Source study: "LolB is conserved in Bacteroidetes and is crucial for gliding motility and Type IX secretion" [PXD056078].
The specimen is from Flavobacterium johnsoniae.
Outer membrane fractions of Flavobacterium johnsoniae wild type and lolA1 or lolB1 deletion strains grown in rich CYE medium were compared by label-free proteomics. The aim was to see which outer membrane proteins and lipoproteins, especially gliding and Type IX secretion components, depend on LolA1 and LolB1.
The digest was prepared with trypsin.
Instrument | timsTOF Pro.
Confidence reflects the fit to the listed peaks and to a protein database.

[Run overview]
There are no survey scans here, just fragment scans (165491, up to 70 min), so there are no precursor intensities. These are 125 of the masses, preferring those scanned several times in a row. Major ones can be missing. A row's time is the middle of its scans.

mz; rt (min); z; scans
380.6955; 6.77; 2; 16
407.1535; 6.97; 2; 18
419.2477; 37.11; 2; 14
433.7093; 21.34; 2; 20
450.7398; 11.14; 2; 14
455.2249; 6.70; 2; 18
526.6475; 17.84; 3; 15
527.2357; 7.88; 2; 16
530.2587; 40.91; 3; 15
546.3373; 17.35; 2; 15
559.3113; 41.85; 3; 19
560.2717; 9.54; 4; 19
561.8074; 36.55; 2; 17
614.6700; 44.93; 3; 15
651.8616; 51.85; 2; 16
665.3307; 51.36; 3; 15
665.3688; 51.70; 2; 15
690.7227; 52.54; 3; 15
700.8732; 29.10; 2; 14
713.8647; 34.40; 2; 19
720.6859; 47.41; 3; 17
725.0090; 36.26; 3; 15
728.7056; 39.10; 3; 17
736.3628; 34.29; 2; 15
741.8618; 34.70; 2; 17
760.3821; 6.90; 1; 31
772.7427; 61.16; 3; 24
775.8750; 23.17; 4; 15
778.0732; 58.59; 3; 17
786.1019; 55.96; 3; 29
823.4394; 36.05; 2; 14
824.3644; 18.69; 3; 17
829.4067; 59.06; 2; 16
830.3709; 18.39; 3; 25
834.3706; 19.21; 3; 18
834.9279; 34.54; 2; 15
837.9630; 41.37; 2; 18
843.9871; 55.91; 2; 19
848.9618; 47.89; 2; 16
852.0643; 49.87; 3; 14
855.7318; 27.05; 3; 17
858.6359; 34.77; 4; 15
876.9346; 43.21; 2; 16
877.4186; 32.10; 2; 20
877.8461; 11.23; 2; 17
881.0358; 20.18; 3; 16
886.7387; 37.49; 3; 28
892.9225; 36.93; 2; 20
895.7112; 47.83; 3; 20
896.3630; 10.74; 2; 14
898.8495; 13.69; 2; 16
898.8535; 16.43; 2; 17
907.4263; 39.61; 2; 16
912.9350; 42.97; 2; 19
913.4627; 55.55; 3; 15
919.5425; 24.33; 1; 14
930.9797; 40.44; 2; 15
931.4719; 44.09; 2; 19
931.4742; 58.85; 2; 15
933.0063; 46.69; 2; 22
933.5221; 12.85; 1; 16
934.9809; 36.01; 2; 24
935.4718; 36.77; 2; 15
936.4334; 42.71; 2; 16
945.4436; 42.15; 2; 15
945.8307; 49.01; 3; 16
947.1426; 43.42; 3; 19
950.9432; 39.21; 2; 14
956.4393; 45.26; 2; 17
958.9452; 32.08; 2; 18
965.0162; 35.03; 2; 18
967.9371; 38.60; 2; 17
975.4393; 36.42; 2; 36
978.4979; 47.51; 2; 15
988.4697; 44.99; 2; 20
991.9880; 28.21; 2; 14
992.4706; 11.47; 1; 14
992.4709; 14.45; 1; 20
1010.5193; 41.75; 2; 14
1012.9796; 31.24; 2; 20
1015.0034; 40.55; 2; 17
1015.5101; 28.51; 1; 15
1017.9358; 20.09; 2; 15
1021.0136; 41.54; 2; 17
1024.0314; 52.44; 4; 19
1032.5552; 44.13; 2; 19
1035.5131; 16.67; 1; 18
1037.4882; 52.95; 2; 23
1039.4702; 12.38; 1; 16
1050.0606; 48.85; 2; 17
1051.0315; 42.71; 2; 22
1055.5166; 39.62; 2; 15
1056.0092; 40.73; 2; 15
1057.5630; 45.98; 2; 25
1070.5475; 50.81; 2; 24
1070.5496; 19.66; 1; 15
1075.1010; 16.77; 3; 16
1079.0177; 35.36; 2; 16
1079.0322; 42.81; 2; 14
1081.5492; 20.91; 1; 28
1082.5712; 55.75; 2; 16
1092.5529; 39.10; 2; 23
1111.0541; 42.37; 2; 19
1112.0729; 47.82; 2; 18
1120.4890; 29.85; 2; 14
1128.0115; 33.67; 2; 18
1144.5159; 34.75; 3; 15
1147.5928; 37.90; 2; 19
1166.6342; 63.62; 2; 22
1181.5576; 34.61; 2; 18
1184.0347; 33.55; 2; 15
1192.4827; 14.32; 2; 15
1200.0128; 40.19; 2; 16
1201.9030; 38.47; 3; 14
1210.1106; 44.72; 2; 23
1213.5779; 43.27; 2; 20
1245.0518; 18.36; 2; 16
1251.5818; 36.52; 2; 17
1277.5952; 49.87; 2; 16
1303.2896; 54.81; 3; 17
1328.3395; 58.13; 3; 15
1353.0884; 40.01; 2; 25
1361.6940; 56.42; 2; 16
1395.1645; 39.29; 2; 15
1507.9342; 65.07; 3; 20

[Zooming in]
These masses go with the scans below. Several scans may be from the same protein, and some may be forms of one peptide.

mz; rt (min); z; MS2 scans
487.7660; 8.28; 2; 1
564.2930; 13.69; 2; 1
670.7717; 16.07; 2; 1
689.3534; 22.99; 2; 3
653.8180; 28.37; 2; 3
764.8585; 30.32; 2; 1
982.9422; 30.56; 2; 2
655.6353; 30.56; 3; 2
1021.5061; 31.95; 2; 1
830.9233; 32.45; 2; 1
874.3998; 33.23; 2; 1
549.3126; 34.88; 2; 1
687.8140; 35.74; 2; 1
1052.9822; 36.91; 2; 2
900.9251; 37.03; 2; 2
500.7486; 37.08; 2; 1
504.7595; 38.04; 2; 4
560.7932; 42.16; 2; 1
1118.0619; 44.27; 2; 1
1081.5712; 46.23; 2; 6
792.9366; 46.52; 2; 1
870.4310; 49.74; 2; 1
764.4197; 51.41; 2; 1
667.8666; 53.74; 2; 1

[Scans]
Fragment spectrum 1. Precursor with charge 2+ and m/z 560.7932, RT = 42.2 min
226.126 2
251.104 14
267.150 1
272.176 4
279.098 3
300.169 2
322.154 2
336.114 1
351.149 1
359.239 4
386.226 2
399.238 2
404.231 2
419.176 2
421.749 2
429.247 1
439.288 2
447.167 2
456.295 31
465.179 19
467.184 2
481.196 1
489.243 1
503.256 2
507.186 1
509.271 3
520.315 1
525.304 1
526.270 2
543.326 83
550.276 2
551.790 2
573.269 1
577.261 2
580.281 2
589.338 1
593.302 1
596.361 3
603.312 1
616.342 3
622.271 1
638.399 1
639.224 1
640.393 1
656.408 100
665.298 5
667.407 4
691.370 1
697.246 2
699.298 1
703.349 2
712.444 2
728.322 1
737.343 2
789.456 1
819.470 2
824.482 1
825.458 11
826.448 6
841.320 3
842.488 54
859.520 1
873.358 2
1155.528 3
Ranked matches:
  DYWLSPIAR [near certain, 99%]
Protein: SusC-like TonB-dependent receptor (Fjoh_4095, A5FCH0)
Interpreted peaks: 656.408 is y6, 543.326 is y5, 842.488 is y7, 456.295 is y4, 465.179 is b3, 251.104 is a2, 825.458 is y7-NH3, 665.298 is b5, 272.176 is internal WL-CO, 359.239 is y3, 279.098 is b2, 551.790 is p-H2O++, 421.749 is y7++, 447.167 is b3-H2O, 300.169 is internal WL, 824.482 is y7-H2O, 638.399 is y6-H2O

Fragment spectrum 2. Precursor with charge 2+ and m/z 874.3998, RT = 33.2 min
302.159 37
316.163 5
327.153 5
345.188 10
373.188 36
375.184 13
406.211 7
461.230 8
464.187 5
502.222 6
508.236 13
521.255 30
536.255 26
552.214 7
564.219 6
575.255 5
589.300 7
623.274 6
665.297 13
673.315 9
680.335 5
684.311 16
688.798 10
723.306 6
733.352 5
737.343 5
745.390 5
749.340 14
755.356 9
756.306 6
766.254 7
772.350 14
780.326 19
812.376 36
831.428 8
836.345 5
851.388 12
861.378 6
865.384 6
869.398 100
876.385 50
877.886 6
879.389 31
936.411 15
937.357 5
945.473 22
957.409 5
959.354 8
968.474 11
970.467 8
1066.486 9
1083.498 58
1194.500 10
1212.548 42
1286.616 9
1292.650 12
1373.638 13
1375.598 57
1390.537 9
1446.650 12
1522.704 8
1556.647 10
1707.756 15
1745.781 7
Ranked matches:
  GMLAYEDVGGAYDGTTK [near certain, 99%]
Protein: SusC-like TonB-dependent receptor (Fjoh_4095, A5FCH0)
Interpreted peaks: 869.398 is y9, 1083.498 is y11, 1375.598 is y13, 1212.548 is y12, 302.159 is b3, 373.188 is b4, 812.376 is y8, 879.389 is b8, 521.255 is y5, 536.255 is b5, 780.326 is b7, 684.311 is y6, 936.411 is b9, 665.297 is b6, 1446.650 is y14, 851.388 is y9-H2O, 968.474 is y10, 755.356 is y7, 1066.486 is y11-NH3, 861.378 is b8-H2O, 865.384 is p-H2O++, 737.343 is y7-H2O

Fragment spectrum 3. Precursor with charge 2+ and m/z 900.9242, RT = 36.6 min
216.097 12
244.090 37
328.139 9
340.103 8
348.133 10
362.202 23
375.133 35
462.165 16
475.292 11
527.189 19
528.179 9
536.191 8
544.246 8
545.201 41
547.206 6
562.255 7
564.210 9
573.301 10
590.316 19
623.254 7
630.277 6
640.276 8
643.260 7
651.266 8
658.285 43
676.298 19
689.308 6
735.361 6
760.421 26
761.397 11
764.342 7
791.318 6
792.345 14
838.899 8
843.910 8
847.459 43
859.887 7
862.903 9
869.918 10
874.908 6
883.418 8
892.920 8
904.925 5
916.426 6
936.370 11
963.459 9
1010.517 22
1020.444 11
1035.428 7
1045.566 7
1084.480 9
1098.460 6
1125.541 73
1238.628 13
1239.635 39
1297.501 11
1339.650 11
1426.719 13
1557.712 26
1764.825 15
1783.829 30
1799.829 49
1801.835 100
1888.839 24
Ranked matches:
  NEMSTIDYSGLDISQK [near certain, 99%]
Protein: Methyltransferase type 12 (Fjoh_0321, A5FN55)
Interpreted peaks: 1125.541 is y10, 658.285 is b6-H2O, 847.459 is y8, 545.201 is b5-H2O, 244.090 is b2, 375.133 is b3, 760.421 is y7, 362.202 is y3, 1010.517 is y9, 676.298 is b6, 590.316 is y5, 462.165 is b4, 1426.719 is y13, 1238.628 is y11, 216.097 is a2, 475.292 is y4, 1339.650 is y12, 936.370 is b8-H2O, 843.910 is y15++, 791.318 is b7, 1098.460 is b10

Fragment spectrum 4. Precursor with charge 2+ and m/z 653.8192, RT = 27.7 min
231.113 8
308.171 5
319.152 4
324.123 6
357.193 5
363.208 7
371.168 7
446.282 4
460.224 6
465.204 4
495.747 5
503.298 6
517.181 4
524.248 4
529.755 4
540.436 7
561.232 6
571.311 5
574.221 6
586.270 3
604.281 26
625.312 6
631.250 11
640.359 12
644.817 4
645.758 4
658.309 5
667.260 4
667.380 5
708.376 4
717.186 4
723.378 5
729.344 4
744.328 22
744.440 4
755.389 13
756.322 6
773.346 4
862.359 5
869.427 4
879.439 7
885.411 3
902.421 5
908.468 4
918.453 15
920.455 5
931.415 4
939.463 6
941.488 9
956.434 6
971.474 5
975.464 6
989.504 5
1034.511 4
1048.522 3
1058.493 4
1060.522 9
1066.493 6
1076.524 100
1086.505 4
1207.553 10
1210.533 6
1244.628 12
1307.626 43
Ranked matches:
  VMSAYDHGIWK [near certain, 99%]
Protein: SusC-like TonB-dependent receptor (Fjoh_4095, A5FCH0)
Interpreted peaks: 1076.524 is y9, 604.281 is y10++, 918.453 is y7, 755.389 is y6, 640.359 is y5, 1207.553 is y10, 231.113 is b2, 371.168 is b4-H2O, 956.434 is b9-H2O, 503.298 is y4, 357.193 is internal GIW, 308.171 is internal HGI, 971.474 is y8-H2O, 644.817 is p-H2O++, 1058.493 is y9-H2O, 529.755 is y9-H2O++, 446.282 is y3

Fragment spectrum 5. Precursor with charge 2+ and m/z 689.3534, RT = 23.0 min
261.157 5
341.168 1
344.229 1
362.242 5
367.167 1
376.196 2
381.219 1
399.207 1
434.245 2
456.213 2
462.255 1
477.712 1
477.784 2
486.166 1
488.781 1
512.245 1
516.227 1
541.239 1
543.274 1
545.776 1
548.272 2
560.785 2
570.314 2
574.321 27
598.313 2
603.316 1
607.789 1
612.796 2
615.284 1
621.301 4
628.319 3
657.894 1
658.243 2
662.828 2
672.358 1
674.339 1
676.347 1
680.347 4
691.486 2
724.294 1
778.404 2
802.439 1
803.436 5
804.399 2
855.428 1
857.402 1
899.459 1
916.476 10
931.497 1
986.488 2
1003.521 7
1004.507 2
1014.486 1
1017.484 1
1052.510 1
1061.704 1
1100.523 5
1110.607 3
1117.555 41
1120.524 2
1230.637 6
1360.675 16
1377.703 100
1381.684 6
Ranked matches:
  FLNSNLDPDKSK [near certain, 99%]
Protein: SusC-like TonB-dependent receptor (Fjoh_4095, A5FCH0)
Interpreted peaks: 1377.703 is p, 1117.555 is y10, 574.321 is y5, 916.476 is y8, 1003.521 is y9, 1230.637 is y11, 261.157 is b2, 1100.523 is y10-NH3, 362.242 is y3, 680.347 is p-H2O++, 804.399 is b7, 456.213 is internal DPDK, 986.488 is y9-NH3, 802.439 is y7, 899.459 is y8-NH3, 344.229 is y3-H2O, 607.789 is b11-NH3++

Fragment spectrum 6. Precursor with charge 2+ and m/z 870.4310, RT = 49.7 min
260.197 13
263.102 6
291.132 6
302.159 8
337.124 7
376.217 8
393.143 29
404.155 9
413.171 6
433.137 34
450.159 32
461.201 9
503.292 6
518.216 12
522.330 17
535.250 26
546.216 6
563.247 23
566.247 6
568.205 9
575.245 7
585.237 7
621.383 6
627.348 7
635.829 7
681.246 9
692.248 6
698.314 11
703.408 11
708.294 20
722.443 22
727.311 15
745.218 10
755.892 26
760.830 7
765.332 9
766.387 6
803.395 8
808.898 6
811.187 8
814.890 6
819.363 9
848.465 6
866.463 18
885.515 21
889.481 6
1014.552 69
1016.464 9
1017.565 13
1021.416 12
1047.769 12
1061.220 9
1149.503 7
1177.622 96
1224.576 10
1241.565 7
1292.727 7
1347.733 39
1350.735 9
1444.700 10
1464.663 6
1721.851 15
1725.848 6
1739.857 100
Ranked matches:
  NDYGLYEYTVYVLK [near certain, 99%]
Protein: Methyltransferase type 12 (Fjoh_0321, A5FN55)
Interpreted peaks: 1739.857 is p, 1177.622 is y9, 1014.552 is y8, 1347.733 is y11, 433.137 is b4-NH3, 450.159 is b4, 393.143 is b3, 755.892 is y12++, 535.250 is a5, 563.247 is b5, 722.443 is y6, 885.515 is y7, 708.294 is b6-H2O, 522.330 is y4, 260.197 is y2, 546.216 is b5-NH3

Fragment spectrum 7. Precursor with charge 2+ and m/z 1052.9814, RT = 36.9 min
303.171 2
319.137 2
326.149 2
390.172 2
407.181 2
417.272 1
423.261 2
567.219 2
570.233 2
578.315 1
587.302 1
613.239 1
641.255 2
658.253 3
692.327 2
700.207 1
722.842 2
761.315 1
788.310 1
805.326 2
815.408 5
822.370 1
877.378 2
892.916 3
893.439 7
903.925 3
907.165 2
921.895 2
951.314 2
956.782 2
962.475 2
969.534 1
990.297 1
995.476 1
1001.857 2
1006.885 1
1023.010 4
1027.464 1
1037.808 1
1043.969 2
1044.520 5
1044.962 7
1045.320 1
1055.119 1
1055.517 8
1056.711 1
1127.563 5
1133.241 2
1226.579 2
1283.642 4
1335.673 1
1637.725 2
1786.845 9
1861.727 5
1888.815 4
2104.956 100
Ranked matches: unidentified

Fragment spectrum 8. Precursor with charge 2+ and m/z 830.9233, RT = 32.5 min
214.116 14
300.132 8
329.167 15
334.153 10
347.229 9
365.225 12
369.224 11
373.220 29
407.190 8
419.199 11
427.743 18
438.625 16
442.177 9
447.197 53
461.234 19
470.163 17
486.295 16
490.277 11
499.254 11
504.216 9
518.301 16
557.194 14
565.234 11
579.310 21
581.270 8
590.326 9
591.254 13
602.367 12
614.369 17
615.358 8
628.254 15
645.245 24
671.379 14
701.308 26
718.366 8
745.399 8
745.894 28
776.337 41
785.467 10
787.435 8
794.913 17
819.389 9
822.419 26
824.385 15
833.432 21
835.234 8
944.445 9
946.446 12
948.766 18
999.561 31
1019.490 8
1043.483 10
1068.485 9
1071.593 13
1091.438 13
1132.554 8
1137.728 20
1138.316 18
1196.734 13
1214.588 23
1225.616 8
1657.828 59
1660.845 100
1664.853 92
Ranked matches:
  GNQFGSAGGTLGGAITPR [near certain, 99%]
Protein: SusC-like TonB-dependent receptor (Fjoh_4095, A5FCH0)
Interpreted peaks: 1660.845 is p, 447.197 is b4, 776.337 is b9, 999.561 is y11, 373.220 is y3, 701.308 is b8-H2O, 822.419 is p-NH3++, 579.310 is y13++, 614.369 is y6, 486.295 is y4, 671.379 is y7, 591.254 is b6, 504.216 is b5, 300.132 is b3, 745.399 is y16++

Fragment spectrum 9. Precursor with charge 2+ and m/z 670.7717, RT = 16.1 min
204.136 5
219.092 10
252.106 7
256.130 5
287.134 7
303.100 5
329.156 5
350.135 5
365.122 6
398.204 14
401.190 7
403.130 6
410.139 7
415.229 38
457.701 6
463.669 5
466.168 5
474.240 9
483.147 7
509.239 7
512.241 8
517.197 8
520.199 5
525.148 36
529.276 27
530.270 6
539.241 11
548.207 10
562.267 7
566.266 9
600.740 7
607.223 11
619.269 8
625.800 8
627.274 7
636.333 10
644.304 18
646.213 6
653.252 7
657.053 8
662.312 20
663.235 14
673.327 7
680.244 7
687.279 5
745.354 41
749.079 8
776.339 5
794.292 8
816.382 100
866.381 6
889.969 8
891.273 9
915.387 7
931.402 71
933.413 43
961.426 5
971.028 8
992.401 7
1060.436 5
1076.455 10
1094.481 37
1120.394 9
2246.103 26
Ranked matches:
  DMYDATDNPNGK [near certain, 99%]
Protein: SusC-like TonB-dependent receptor (Fjoh_4095, A5FCH0)
Interpreted peaks: 816.382 is y8, 931.402 is y9, 745.354 is y7, 415.229 is y4, 1094.481 is y10, 529.276 is y5, 644.304 is y6, 398.204 is y4-NH3, 539.241 is y10-NH3++, 1076.455 is y10-H2O, 1120.394 is b10-NH3, 512.241 is y5-NH3, 410.139 is b3, 627.274 is y6-NH3, 457.701 is y9-NH3++, 350.135 is internal YDA, 204.136 is y2

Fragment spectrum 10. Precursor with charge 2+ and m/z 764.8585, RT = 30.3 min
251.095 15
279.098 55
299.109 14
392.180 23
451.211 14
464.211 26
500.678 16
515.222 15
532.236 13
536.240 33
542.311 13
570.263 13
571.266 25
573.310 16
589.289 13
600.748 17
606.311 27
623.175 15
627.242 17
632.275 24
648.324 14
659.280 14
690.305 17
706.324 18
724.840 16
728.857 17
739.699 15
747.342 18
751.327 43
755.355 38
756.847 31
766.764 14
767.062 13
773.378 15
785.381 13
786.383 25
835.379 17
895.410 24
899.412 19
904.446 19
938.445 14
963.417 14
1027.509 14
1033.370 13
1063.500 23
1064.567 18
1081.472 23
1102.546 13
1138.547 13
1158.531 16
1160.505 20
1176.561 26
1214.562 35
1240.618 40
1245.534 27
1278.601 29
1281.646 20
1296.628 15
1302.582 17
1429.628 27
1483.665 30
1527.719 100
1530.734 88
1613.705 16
Ranked matches:
  DYLGSNTTAGTITTN [likely, 75%]
Protein: SusC-like TonB-dependent receptor (Fjoh_4095, A5FCH0), if the peptide is right
Interpreted peaks: 279.098 is b2, 751.327 is b7, 536.240 is b5, 1278.601 is b13-NH3, 606.311 is y6, 1176.561 is b12-H2O, 632.275 is b6-H2O, 392.180 is b3, 1063.500 is y11-NH3, 1081.472 is b11, 963.417 is b10-NH3, 589.289 is y6-NH3

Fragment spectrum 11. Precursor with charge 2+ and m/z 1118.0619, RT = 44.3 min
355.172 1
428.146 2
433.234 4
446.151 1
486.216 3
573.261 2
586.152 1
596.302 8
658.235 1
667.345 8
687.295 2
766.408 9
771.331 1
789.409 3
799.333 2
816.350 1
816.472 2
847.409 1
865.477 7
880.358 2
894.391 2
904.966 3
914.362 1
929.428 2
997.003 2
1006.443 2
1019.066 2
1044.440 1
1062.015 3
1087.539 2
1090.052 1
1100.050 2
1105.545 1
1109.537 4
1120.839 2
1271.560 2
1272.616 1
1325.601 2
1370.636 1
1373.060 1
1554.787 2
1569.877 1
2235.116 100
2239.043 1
Ranked matches:
  LQEDSNELNDIVVVAYGTQK [near certain, 99%]
Protein: SusC-like TonB-dependent receptor (Fjoh_4095, A5FCH0)
Interpreted peaks: 2235.116 is p, 766.408 is y7, 596.302 is y5, 667.345 is y6, 865.477 is y8, 433.234 is y4, 1109.537 is p-NH3++, 486.216 is b4, 573.261 is b5, 929.428 is b8, 687.295 is b6, 1271.560 is b11, 446.151 is internal EDSN, 816.350 is b7, 1370.636 is b12

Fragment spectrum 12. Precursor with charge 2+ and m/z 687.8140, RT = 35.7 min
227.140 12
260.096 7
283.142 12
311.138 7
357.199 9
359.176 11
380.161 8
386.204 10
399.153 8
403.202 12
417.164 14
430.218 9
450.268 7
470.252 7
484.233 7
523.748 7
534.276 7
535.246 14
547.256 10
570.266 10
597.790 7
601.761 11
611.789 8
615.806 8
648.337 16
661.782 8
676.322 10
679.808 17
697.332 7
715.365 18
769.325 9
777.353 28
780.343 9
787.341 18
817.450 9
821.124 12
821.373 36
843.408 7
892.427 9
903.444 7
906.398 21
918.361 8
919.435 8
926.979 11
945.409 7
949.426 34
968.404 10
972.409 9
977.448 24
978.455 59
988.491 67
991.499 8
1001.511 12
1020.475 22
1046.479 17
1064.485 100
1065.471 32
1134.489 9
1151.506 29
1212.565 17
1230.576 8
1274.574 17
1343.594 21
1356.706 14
Ranked matches:
  YFSAEELEQMK [very likely, 90%]
Protein: SusC-like TonB-dependent receptor (Fjoh_4095, A5FCH0)
Interpreted peaks: 1064.485 is y9, 977.448 is y8, 1046.479 is y9-H2O, 648.337 is y5, 535.246 is y4, 283.142 is a2, 380.161 is b3-H2O, 523.748 is y9-H2O++, 311.138 is b2

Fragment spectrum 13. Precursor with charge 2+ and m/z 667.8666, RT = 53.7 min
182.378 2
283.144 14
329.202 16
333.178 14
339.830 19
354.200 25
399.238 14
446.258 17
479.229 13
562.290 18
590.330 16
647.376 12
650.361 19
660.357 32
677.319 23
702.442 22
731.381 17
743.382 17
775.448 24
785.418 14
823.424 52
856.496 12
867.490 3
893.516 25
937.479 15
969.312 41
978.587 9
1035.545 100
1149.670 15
Ranked matches:
  WLVLYDVIADK [near certain, 99%]
Protein: SusC-like TonB-dependent receptor (Fjoh_4095, A5FCH0)
Interpreted peaks: 823.424 is y7, 660.357 is y6, 446.258 is y4, 399.238 is b3, 333.178 is y3

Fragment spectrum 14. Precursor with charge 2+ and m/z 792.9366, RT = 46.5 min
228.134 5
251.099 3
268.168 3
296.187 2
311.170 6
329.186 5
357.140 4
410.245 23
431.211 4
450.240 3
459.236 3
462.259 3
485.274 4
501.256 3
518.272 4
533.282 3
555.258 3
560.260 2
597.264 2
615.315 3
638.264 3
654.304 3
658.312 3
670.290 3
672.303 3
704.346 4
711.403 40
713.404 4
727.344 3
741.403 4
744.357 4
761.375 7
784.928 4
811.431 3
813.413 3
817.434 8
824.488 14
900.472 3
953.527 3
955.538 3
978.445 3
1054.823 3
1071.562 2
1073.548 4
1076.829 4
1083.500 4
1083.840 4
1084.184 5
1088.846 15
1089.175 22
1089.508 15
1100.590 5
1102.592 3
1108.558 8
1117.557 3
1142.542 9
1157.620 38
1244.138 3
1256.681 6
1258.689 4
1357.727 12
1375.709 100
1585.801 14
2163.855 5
Ranked matches:
  NLTVGFELPQEPLK [near certain, 99%]
Protein: SusC-like TonB-dependent receptor (Fjoh_4095, A5FCH0)
Interpreted peaks: 711.403 is y6, 1157.620 is y10, 410.245 is b4-H2O, 824.488 is y7, 1357.727 is y12, 761.375 is b7, 311.170 is b3-H2O, 1256.681 is y11, 228.134 is b2, 329.186 is b3, 1100.590 is y9, 485.274 is b5, 744.357 is b7-NH3, 615.315 is b6-NH3, 953.527 is y8

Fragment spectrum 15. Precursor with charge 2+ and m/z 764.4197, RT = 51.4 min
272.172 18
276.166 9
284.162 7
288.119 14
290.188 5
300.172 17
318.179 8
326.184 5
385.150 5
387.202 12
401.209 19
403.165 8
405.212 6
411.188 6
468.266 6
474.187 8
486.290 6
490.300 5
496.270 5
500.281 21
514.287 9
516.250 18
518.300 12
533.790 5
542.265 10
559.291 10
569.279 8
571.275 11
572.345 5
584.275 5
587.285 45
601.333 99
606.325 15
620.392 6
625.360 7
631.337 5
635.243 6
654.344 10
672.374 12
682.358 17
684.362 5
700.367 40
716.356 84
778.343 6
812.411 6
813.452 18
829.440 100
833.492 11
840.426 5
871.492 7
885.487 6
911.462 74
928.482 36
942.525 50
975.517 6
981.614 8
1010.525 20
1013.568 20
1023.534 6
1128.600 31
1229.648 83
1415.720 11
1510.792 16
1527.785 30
Ranked matches: none found
Several fragments fit a peptide of similar m/z: LWTDAIIDPLDTR/2 at m/z 764.90, with 276.166 is y2, 300.172 is b2, 587.285 is b5, 601.333 is y5, 700.367 is b6, 716.356 is y6, 813.452 is b7, 829.440 is y7, 928.482 is b8, 942.525 is y8, 1013.568 is y9, 1415.720 is y12

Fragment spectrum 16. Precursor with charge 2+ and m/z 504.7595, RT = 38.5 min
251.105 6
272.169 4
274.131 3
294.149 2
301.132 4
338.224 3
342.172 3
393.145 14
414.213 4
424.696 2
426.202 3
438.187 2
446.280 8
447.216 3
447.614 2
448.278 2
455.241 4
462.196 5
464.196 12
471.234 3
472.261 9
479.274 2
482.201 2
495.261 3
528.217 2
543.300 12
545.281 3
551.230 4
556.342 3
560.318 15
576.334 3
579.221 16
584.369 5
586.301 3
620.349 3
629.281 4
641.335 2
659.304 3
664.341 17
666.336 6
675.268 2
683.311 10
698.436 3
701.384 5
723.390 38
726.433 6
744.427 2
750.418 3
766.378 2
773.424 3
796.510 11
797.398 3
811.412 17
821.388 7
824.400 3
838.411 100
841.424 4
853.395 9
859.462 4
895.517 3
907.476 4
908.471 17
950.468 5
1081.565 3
Ranked matches:
  GLDYNWLK [very likely, 95%]
Protein: SusC-like TonB-dependent receptor (Fjoh_4095, A5FCH0)
Interpreted peaks: 838.411 is y6, 723.390 is y5, 579.221 is internal DYNW, 560.318 is y4, 543.300 is y4-NH3, 464.196 is internal YNW, 446.280 is y3, 821.388 is y6-NH3, 414.213 is internal NWL

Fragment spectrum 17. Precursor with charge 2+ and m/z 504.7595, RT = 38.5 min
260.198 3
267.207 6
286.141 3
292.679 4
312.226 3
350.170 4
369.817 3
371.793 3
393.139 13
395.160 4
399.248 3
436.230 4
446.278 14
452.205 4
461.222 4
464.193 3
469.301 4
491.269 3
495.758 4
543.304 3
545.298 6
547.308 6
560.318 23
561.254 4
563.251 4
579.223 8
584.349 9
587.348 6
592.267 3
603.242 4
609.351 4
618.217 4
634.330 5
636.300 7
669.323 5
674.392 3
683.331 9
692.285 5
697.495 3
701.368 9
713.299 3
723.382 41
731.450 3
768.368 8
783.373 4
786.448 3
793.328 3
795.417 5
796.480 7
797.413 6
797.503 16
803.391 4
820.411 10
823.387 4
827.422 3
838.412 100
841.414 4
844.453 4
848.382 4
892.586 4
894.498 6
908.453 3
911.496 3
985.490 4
The same precursor as scan 16 and at about the same time. Shared peaks include that scan's y3, y4, y5 and y6.
Ranked matches:
  GLDYNWLK [near certain, 99%]
Protein: SusC-like TonB-dependent receptor (Fjoh_4095, A5FCH0)
Interpreted peaks: 838.412 is y6, 723.382 is y5, 560.318 is y4, 446.278 is y3, 393.139 is internal DYN, 579.223 is internal DYNW, 495.758 is p-H2O++, 563.251 is b5, 464.193 is internal YNW, 286.141 is b3, 260.198 is y2

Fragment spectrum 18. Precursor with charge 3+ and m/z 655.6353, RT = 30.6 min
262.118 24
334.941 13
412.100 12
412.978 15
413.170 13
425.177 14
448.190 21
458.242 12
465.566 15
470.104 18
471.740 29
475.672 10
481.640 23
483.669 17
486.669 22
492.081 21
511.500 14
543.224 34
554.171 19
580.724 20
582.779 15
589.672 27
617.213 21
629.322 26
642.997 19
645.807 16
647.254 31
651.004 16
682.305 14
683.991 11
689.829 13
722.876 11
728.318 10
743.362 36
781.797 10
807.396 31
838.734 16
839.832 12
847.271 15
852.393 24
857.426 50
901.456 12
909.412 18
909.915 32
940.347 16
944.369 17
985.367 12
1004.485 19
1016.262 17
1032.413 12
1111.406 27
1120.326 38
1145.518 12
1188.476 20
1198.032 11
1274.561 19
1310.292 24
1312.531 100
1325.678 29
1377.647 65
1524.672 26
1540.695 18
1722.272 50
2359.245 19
Ranked matches:
  FNYYSQSAFNDAVSHSK [near certain, 99%]
Protein: SusC-like TonB-dependent receptor (Fjoh_4095, A5FCH0)
Interpreted peaks: 1377.647 is y13, 857.426 is y8, 743.362 is y7, 909.915 is y16++ isotope, 262.118 is b2, 852.393 is y15++, 1004.485 is y9, 909.412 is y16++, 1540.695 is y14, 944.369 is b8-NH3, 645.807 is y12++, 425.177 is b3, 1145.518 is y11-NH3, 458.242 is y4

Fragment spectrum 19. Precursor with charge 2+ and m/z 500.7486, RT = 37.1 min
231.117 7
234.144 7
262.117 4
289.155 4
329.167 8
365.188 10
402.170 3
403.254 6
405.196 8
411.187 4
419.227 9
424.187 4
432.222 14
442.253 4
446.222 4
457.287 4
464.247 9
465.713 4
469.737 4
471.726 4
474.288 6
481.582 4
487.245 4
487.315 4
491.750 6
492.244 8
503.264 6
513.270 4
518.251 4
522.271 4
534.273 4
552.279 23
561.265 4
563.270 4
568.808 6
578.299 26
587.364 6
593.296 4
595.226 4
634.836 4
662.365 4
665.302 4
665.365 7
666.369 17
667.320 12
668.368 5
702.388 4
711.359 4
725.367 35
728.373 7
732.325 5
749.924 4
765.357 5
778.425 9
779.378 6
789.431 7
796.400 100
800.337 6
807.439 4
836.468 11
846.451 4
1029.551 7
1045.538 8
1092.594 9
Ranked matches:
  GFAFNVMSK [near certain, 99%]
Protein: Methyltransferase type 12 (Fjoh_0321, A5FN55)
Interpreted peaks: 796.400 is y7, 725.367 is y6, 578.299 is y5, 432.222 is internal AFNV, 365.188 is y3, 464.247 is y4, 405.196 is b4-H2O, 492.244 is p-NH3++, 231.117 is internal VM, 234.144 is y2, 779.378 is y7-NH3, 491.750 is p-H2O++, 262.117 is internal FN, 561.265 is y5-NH3

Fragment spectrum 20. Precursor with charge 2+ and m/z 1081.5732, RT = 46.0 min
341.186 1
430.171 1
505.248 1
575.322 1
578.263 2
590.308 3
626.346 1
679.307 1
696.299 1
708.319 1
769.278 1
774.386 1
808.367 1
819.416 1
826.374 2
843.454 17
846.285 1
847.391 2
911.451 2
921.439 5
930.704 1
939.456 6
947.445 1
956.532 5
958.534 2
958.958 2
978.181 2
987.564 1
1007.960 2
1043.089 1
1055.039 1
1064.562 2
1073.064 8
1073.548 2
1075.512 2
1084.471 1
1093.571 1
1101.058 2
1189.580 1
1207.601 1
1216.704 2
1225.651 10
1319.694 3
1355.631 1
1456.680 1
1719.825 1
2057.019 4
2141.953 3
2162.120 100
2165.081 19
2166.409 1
Ranked matches:
  ITGTVTDNSGFLLPGVNVTEK [toss-up, 60%]
Protein: SusC-like TonB-dependent receptor (Fjoh_4095, A5FCH0), if the peptide is right
Interpreted peaks: 2162.120 is p, 843.454 is y8, 1073.064 is p-NH3++, 956.532 is y9, 590.308 is y5, 1319.694 is b13, 1075.512 is b11-H2O, 1216.704 is y11, 1189.580 is b12-NH3

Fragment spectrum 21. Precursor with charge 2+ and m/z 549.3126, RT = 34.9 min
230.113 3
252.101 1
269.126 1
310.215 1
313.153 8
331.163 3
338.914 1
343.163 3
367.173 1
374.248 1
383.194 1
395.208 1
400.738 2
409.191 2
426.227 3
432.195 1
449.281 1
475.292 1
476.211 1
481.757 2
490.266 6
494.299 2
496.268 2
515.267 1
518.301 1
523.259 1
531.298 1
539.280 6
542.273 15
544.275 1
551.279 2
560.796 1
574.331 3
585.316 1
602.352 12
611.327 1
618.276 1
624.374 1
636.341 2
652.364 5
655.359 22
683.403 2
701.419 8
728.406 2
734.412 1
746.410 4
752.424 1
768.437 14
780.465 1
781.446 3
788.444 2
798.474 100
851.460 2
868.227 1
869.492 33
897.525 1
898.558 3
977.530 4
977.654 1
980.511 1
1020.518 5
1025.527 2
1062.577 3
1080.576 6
Ranked matches:
  EAVPVIDNLK [very likely, 90%]
Protein: SusC-like TonB-dependent receptor (Fjoh_4095, A5FCH0)
Interpreted peaks: 798.474 is y7, 602.352 is y5, 701.419 is y6, 539.280 is internal PVIDN, 652.364 is internal PVIDNL, 781.446 is y7-NH3, 343.163 is internal IDN, 683.403 is y6-H2O, 496.268 is b5, 310.215 is internal PVI, 585.316 is y5-NH3, 897.525 is y8, 780.465 is y7-H2O, 449.281 is y8++

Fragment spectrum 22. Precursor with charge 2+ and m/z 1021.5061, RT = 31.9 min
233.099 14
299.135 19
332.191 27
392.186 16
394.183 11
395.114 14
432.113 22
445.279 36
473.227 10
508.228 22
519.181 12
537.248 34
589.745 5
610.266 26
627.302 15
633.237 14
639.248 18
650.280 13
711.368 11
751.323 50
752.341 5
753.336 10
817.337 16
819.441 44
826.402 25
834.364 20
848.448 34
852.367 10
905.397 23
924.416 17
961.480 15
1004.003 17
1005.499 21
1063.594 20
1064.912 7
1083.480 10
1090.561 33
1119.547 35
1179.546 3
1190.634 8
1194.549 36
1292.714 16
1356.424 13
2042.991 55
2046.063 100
Ranked matches:
  DYLGSNTTAGTITTNSLANK [toss-up, 45%]
  DYLGSNTTAGTITTNSIANK [toss-up, 45%]
The I/L forms fit the peaks equally well.
Protein: SusC-like TonB-dependent receptor (Fjoh_4095, A5FCH0)
Interpreted peaks (top candidate): 751.323 is b7, 445.279 is y4, 1194.549 is b12, 848.448 is y8, 332.191 is y3, 905.397 is b9-H2O, 834.364 is b8-H2O, 392.186 is b3, 650.280 is b6, 852.367 is b8, 1190.634 is y12

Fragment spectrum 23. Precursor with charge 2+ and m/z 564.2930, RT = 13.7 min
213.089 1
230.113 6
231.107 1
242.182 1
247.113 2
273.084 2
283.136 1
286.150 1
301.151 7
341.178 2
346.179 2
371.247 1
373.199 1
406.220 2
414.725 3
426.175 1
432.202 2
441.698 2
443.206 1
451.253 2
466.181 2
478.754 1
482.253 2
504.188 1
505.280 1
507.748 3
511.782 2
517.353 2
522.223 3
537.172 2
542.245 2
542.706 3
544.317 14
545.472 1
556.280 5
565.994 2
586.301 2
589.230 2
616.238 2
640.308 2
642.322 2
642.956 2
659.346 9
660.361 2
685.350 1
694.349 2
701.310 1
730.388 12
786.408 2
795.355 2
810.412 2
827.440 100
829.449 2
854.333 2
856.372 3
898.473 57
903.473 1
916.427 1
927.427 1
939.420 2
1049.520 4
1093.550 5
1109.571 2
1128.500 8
Ranked matches:
  TQAPADGQIAR [near certain, 99%]
Protein: SusC-like TonB-dependent receptor (Fjoh_4095, A5FCH0)
Interpreted peaks: 827.440 is y8, 898.473 is y9, 544.317 is y5, 730.388 is y7, 659.346 is y6, 301.151 is b3, 230.113 is b2, 642.322 is y6-NH3, 810.412 is y8-NH3, 283.136 is b3-H2O, 213.089 is b2-NH3

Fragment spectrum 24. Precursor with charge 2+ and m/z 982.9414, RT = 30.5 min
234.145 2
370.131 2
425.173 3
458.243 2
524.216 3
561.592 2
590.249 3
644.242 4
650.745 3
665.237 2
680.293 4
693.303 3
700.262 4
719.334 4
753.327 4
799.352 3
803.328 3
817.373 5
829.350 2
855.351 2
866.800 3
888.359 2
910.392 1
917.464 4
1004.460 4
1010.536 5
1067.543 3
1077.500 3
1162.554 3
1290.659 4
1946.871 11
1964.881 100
Ranked matches:
  FNYYSQSAFNDAVSHSK [very likely, 90%]
Protein: SusC-like TonB-dependent receptor (Fjoh_4095, A5FCH0)
Interpreted peaks: 1964.881 is p, 1004.460 is y9, 803.328 is b6, 1162.554 is y11, 234.145 is y2, 458.243 is y4

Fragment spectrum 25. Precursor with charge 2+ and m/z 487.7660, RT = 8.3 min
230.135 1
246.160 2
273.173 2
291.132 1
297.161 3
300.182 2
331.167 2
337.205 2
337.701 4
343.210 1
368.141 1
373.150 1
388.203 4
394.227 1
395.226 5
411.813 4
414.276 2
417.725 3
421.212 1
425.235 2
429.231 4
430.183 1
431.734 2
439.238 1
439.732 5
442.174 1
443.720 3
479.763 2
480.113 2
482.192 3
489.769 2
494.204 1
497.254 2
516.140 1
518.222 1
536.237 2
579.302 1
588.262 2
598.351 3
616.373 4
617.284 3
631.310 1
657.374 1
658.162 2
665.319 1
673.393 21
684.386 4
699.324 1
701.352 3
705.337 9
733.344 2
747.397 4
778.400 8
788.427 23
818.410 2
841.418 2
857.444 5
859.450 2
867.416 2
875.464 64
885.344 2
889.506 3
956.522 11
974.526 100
Ranked matches:
  VSDGKEIAR [near certain, 99%]
Protein: Uncharacterized iron-regulated membrane protein (SAMN05444388_101698, A0A1M5H482)
Interpreted peaks: 974.526 is p, 875.464 is y8, 788.427 is y7, 673.393 is y6, 857.444 is y8-H2O, 429.231 is y8-H2O++, 616.373 is y5, 337.205 is y6++, 300.182 is y5-NH3++, 246.160 is y2

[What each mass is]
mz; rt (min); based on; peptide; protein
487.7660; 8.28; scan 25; VSDGKEIAR; Uncharacterized iron-regulated membrane protein (A0A1M5H482)
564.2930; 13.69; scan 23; TQAPADGQIAR; SusC-like TonB-dependent receptor (A5FCH0)
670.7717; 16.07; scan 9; DMYDATDNPNGK; SusC-like TonB-dependent receptor (A5FCH0)
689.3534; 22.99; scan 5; FLNSNLDPDKSK; SusC-like TonB-dependent receptor (A5FCH0)
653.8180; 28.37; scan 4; VMSAYDHGIWK; SusC-like TonB-dependent receptor (A5FCH0)
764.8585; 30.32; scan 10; DYLGSNTTAGTITTN (uncertain); SusC-like TonB-dependent receptor (A5FCH0), if the peptide is right
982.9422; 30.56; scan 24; FNYYSQSAFNDAVSHSK; SusC-like TonB-dependent receptor (A5FCH0)
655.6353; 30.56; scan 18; FNYYSQSAFNDAVSHSK; SusC-like TonB-dependent receptor (A5FCH0)
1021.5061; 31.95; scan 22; DYLGSNTTAGTITTNSLANK (I or L uncertain); SusC-like TonB-dependent receptor (A5FCH0)
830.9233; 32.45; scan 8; GNQFGSAGGTLGGAITPR; SusC-like TonB-dependent receptor (A5FCH0)
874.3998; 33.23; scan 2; GMLAYEDVGGAYDGTTK; SusC-like TonB-dependent receptor (A5FCH0)
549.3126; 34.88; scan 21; EAVPVIDNLK; SusC-like TonB-dependent receptor (A5FCH0)
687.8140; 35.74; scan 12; YFSAEELEQMK; SusC-like TonB-dependent receptor (A5FCH0)
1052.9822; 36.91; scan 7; unassigned; -
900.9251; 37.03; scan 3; NEMSTIDYSGLDISQK; Methyltransferase type 12 (A5FN55)
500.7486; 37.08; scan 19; GFAFNVMSK; Methyltransferase type 12 (A5FN55)
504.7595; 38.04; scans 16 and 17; GLDYNWLK; SusC-like TonB-dependent receptor (A5FCH0)
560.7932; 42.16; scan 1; DYWLSPIAR; SusC-like TonB-dependent receptor (A5FCH0)
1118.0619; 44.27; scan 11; LQEDSNELNDIVVVAYGTQK; SusC-like TonB-dependent receptor (A5FCH0)
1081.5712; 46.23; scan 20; ITGTVTDNSGFLLPGVNVTEK (uncertain); SusC-like TonB-dependent receptor (A5FCH0), if the peptide is right
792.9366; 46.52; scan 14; NLTVGFELPQEPLK; SusC-like TonB-dependent receptor (A5FCH0)
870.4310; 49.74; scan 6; NDYGLYEYTVYVLK; Methyltransferase type 12 (A5FN55)
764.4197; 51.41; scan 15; unassigned; -
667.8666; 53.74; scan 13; WLVLYDVIADK; SusC-like TonB-dependent receptor (A5FCH0)

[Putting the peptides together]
- Scans 1, 2, 4, 5, 8, 9, 11, 12, 13, 14, 16, 17, 18, 21, 22, 23 and 24: 15 peptides of SusC-like TonB-dependent receptor (Fjoh_4095, A5FCH0). These scans cover residues 100-119, 253-280, 283-313, 432-440, 611-630, 690-699, 717-745, 927-954, 1019-1030 and 1058-1071 of its 1123 residues. Scans 10 and 20 may belong here too.
- Scans 3, 6 and 19: 3 peptides of Methyltransferase type 12 (Fjoh_0321, A5FN55). These scans cover residues 73-88, 155-163 and 196-209 of its 210 residues.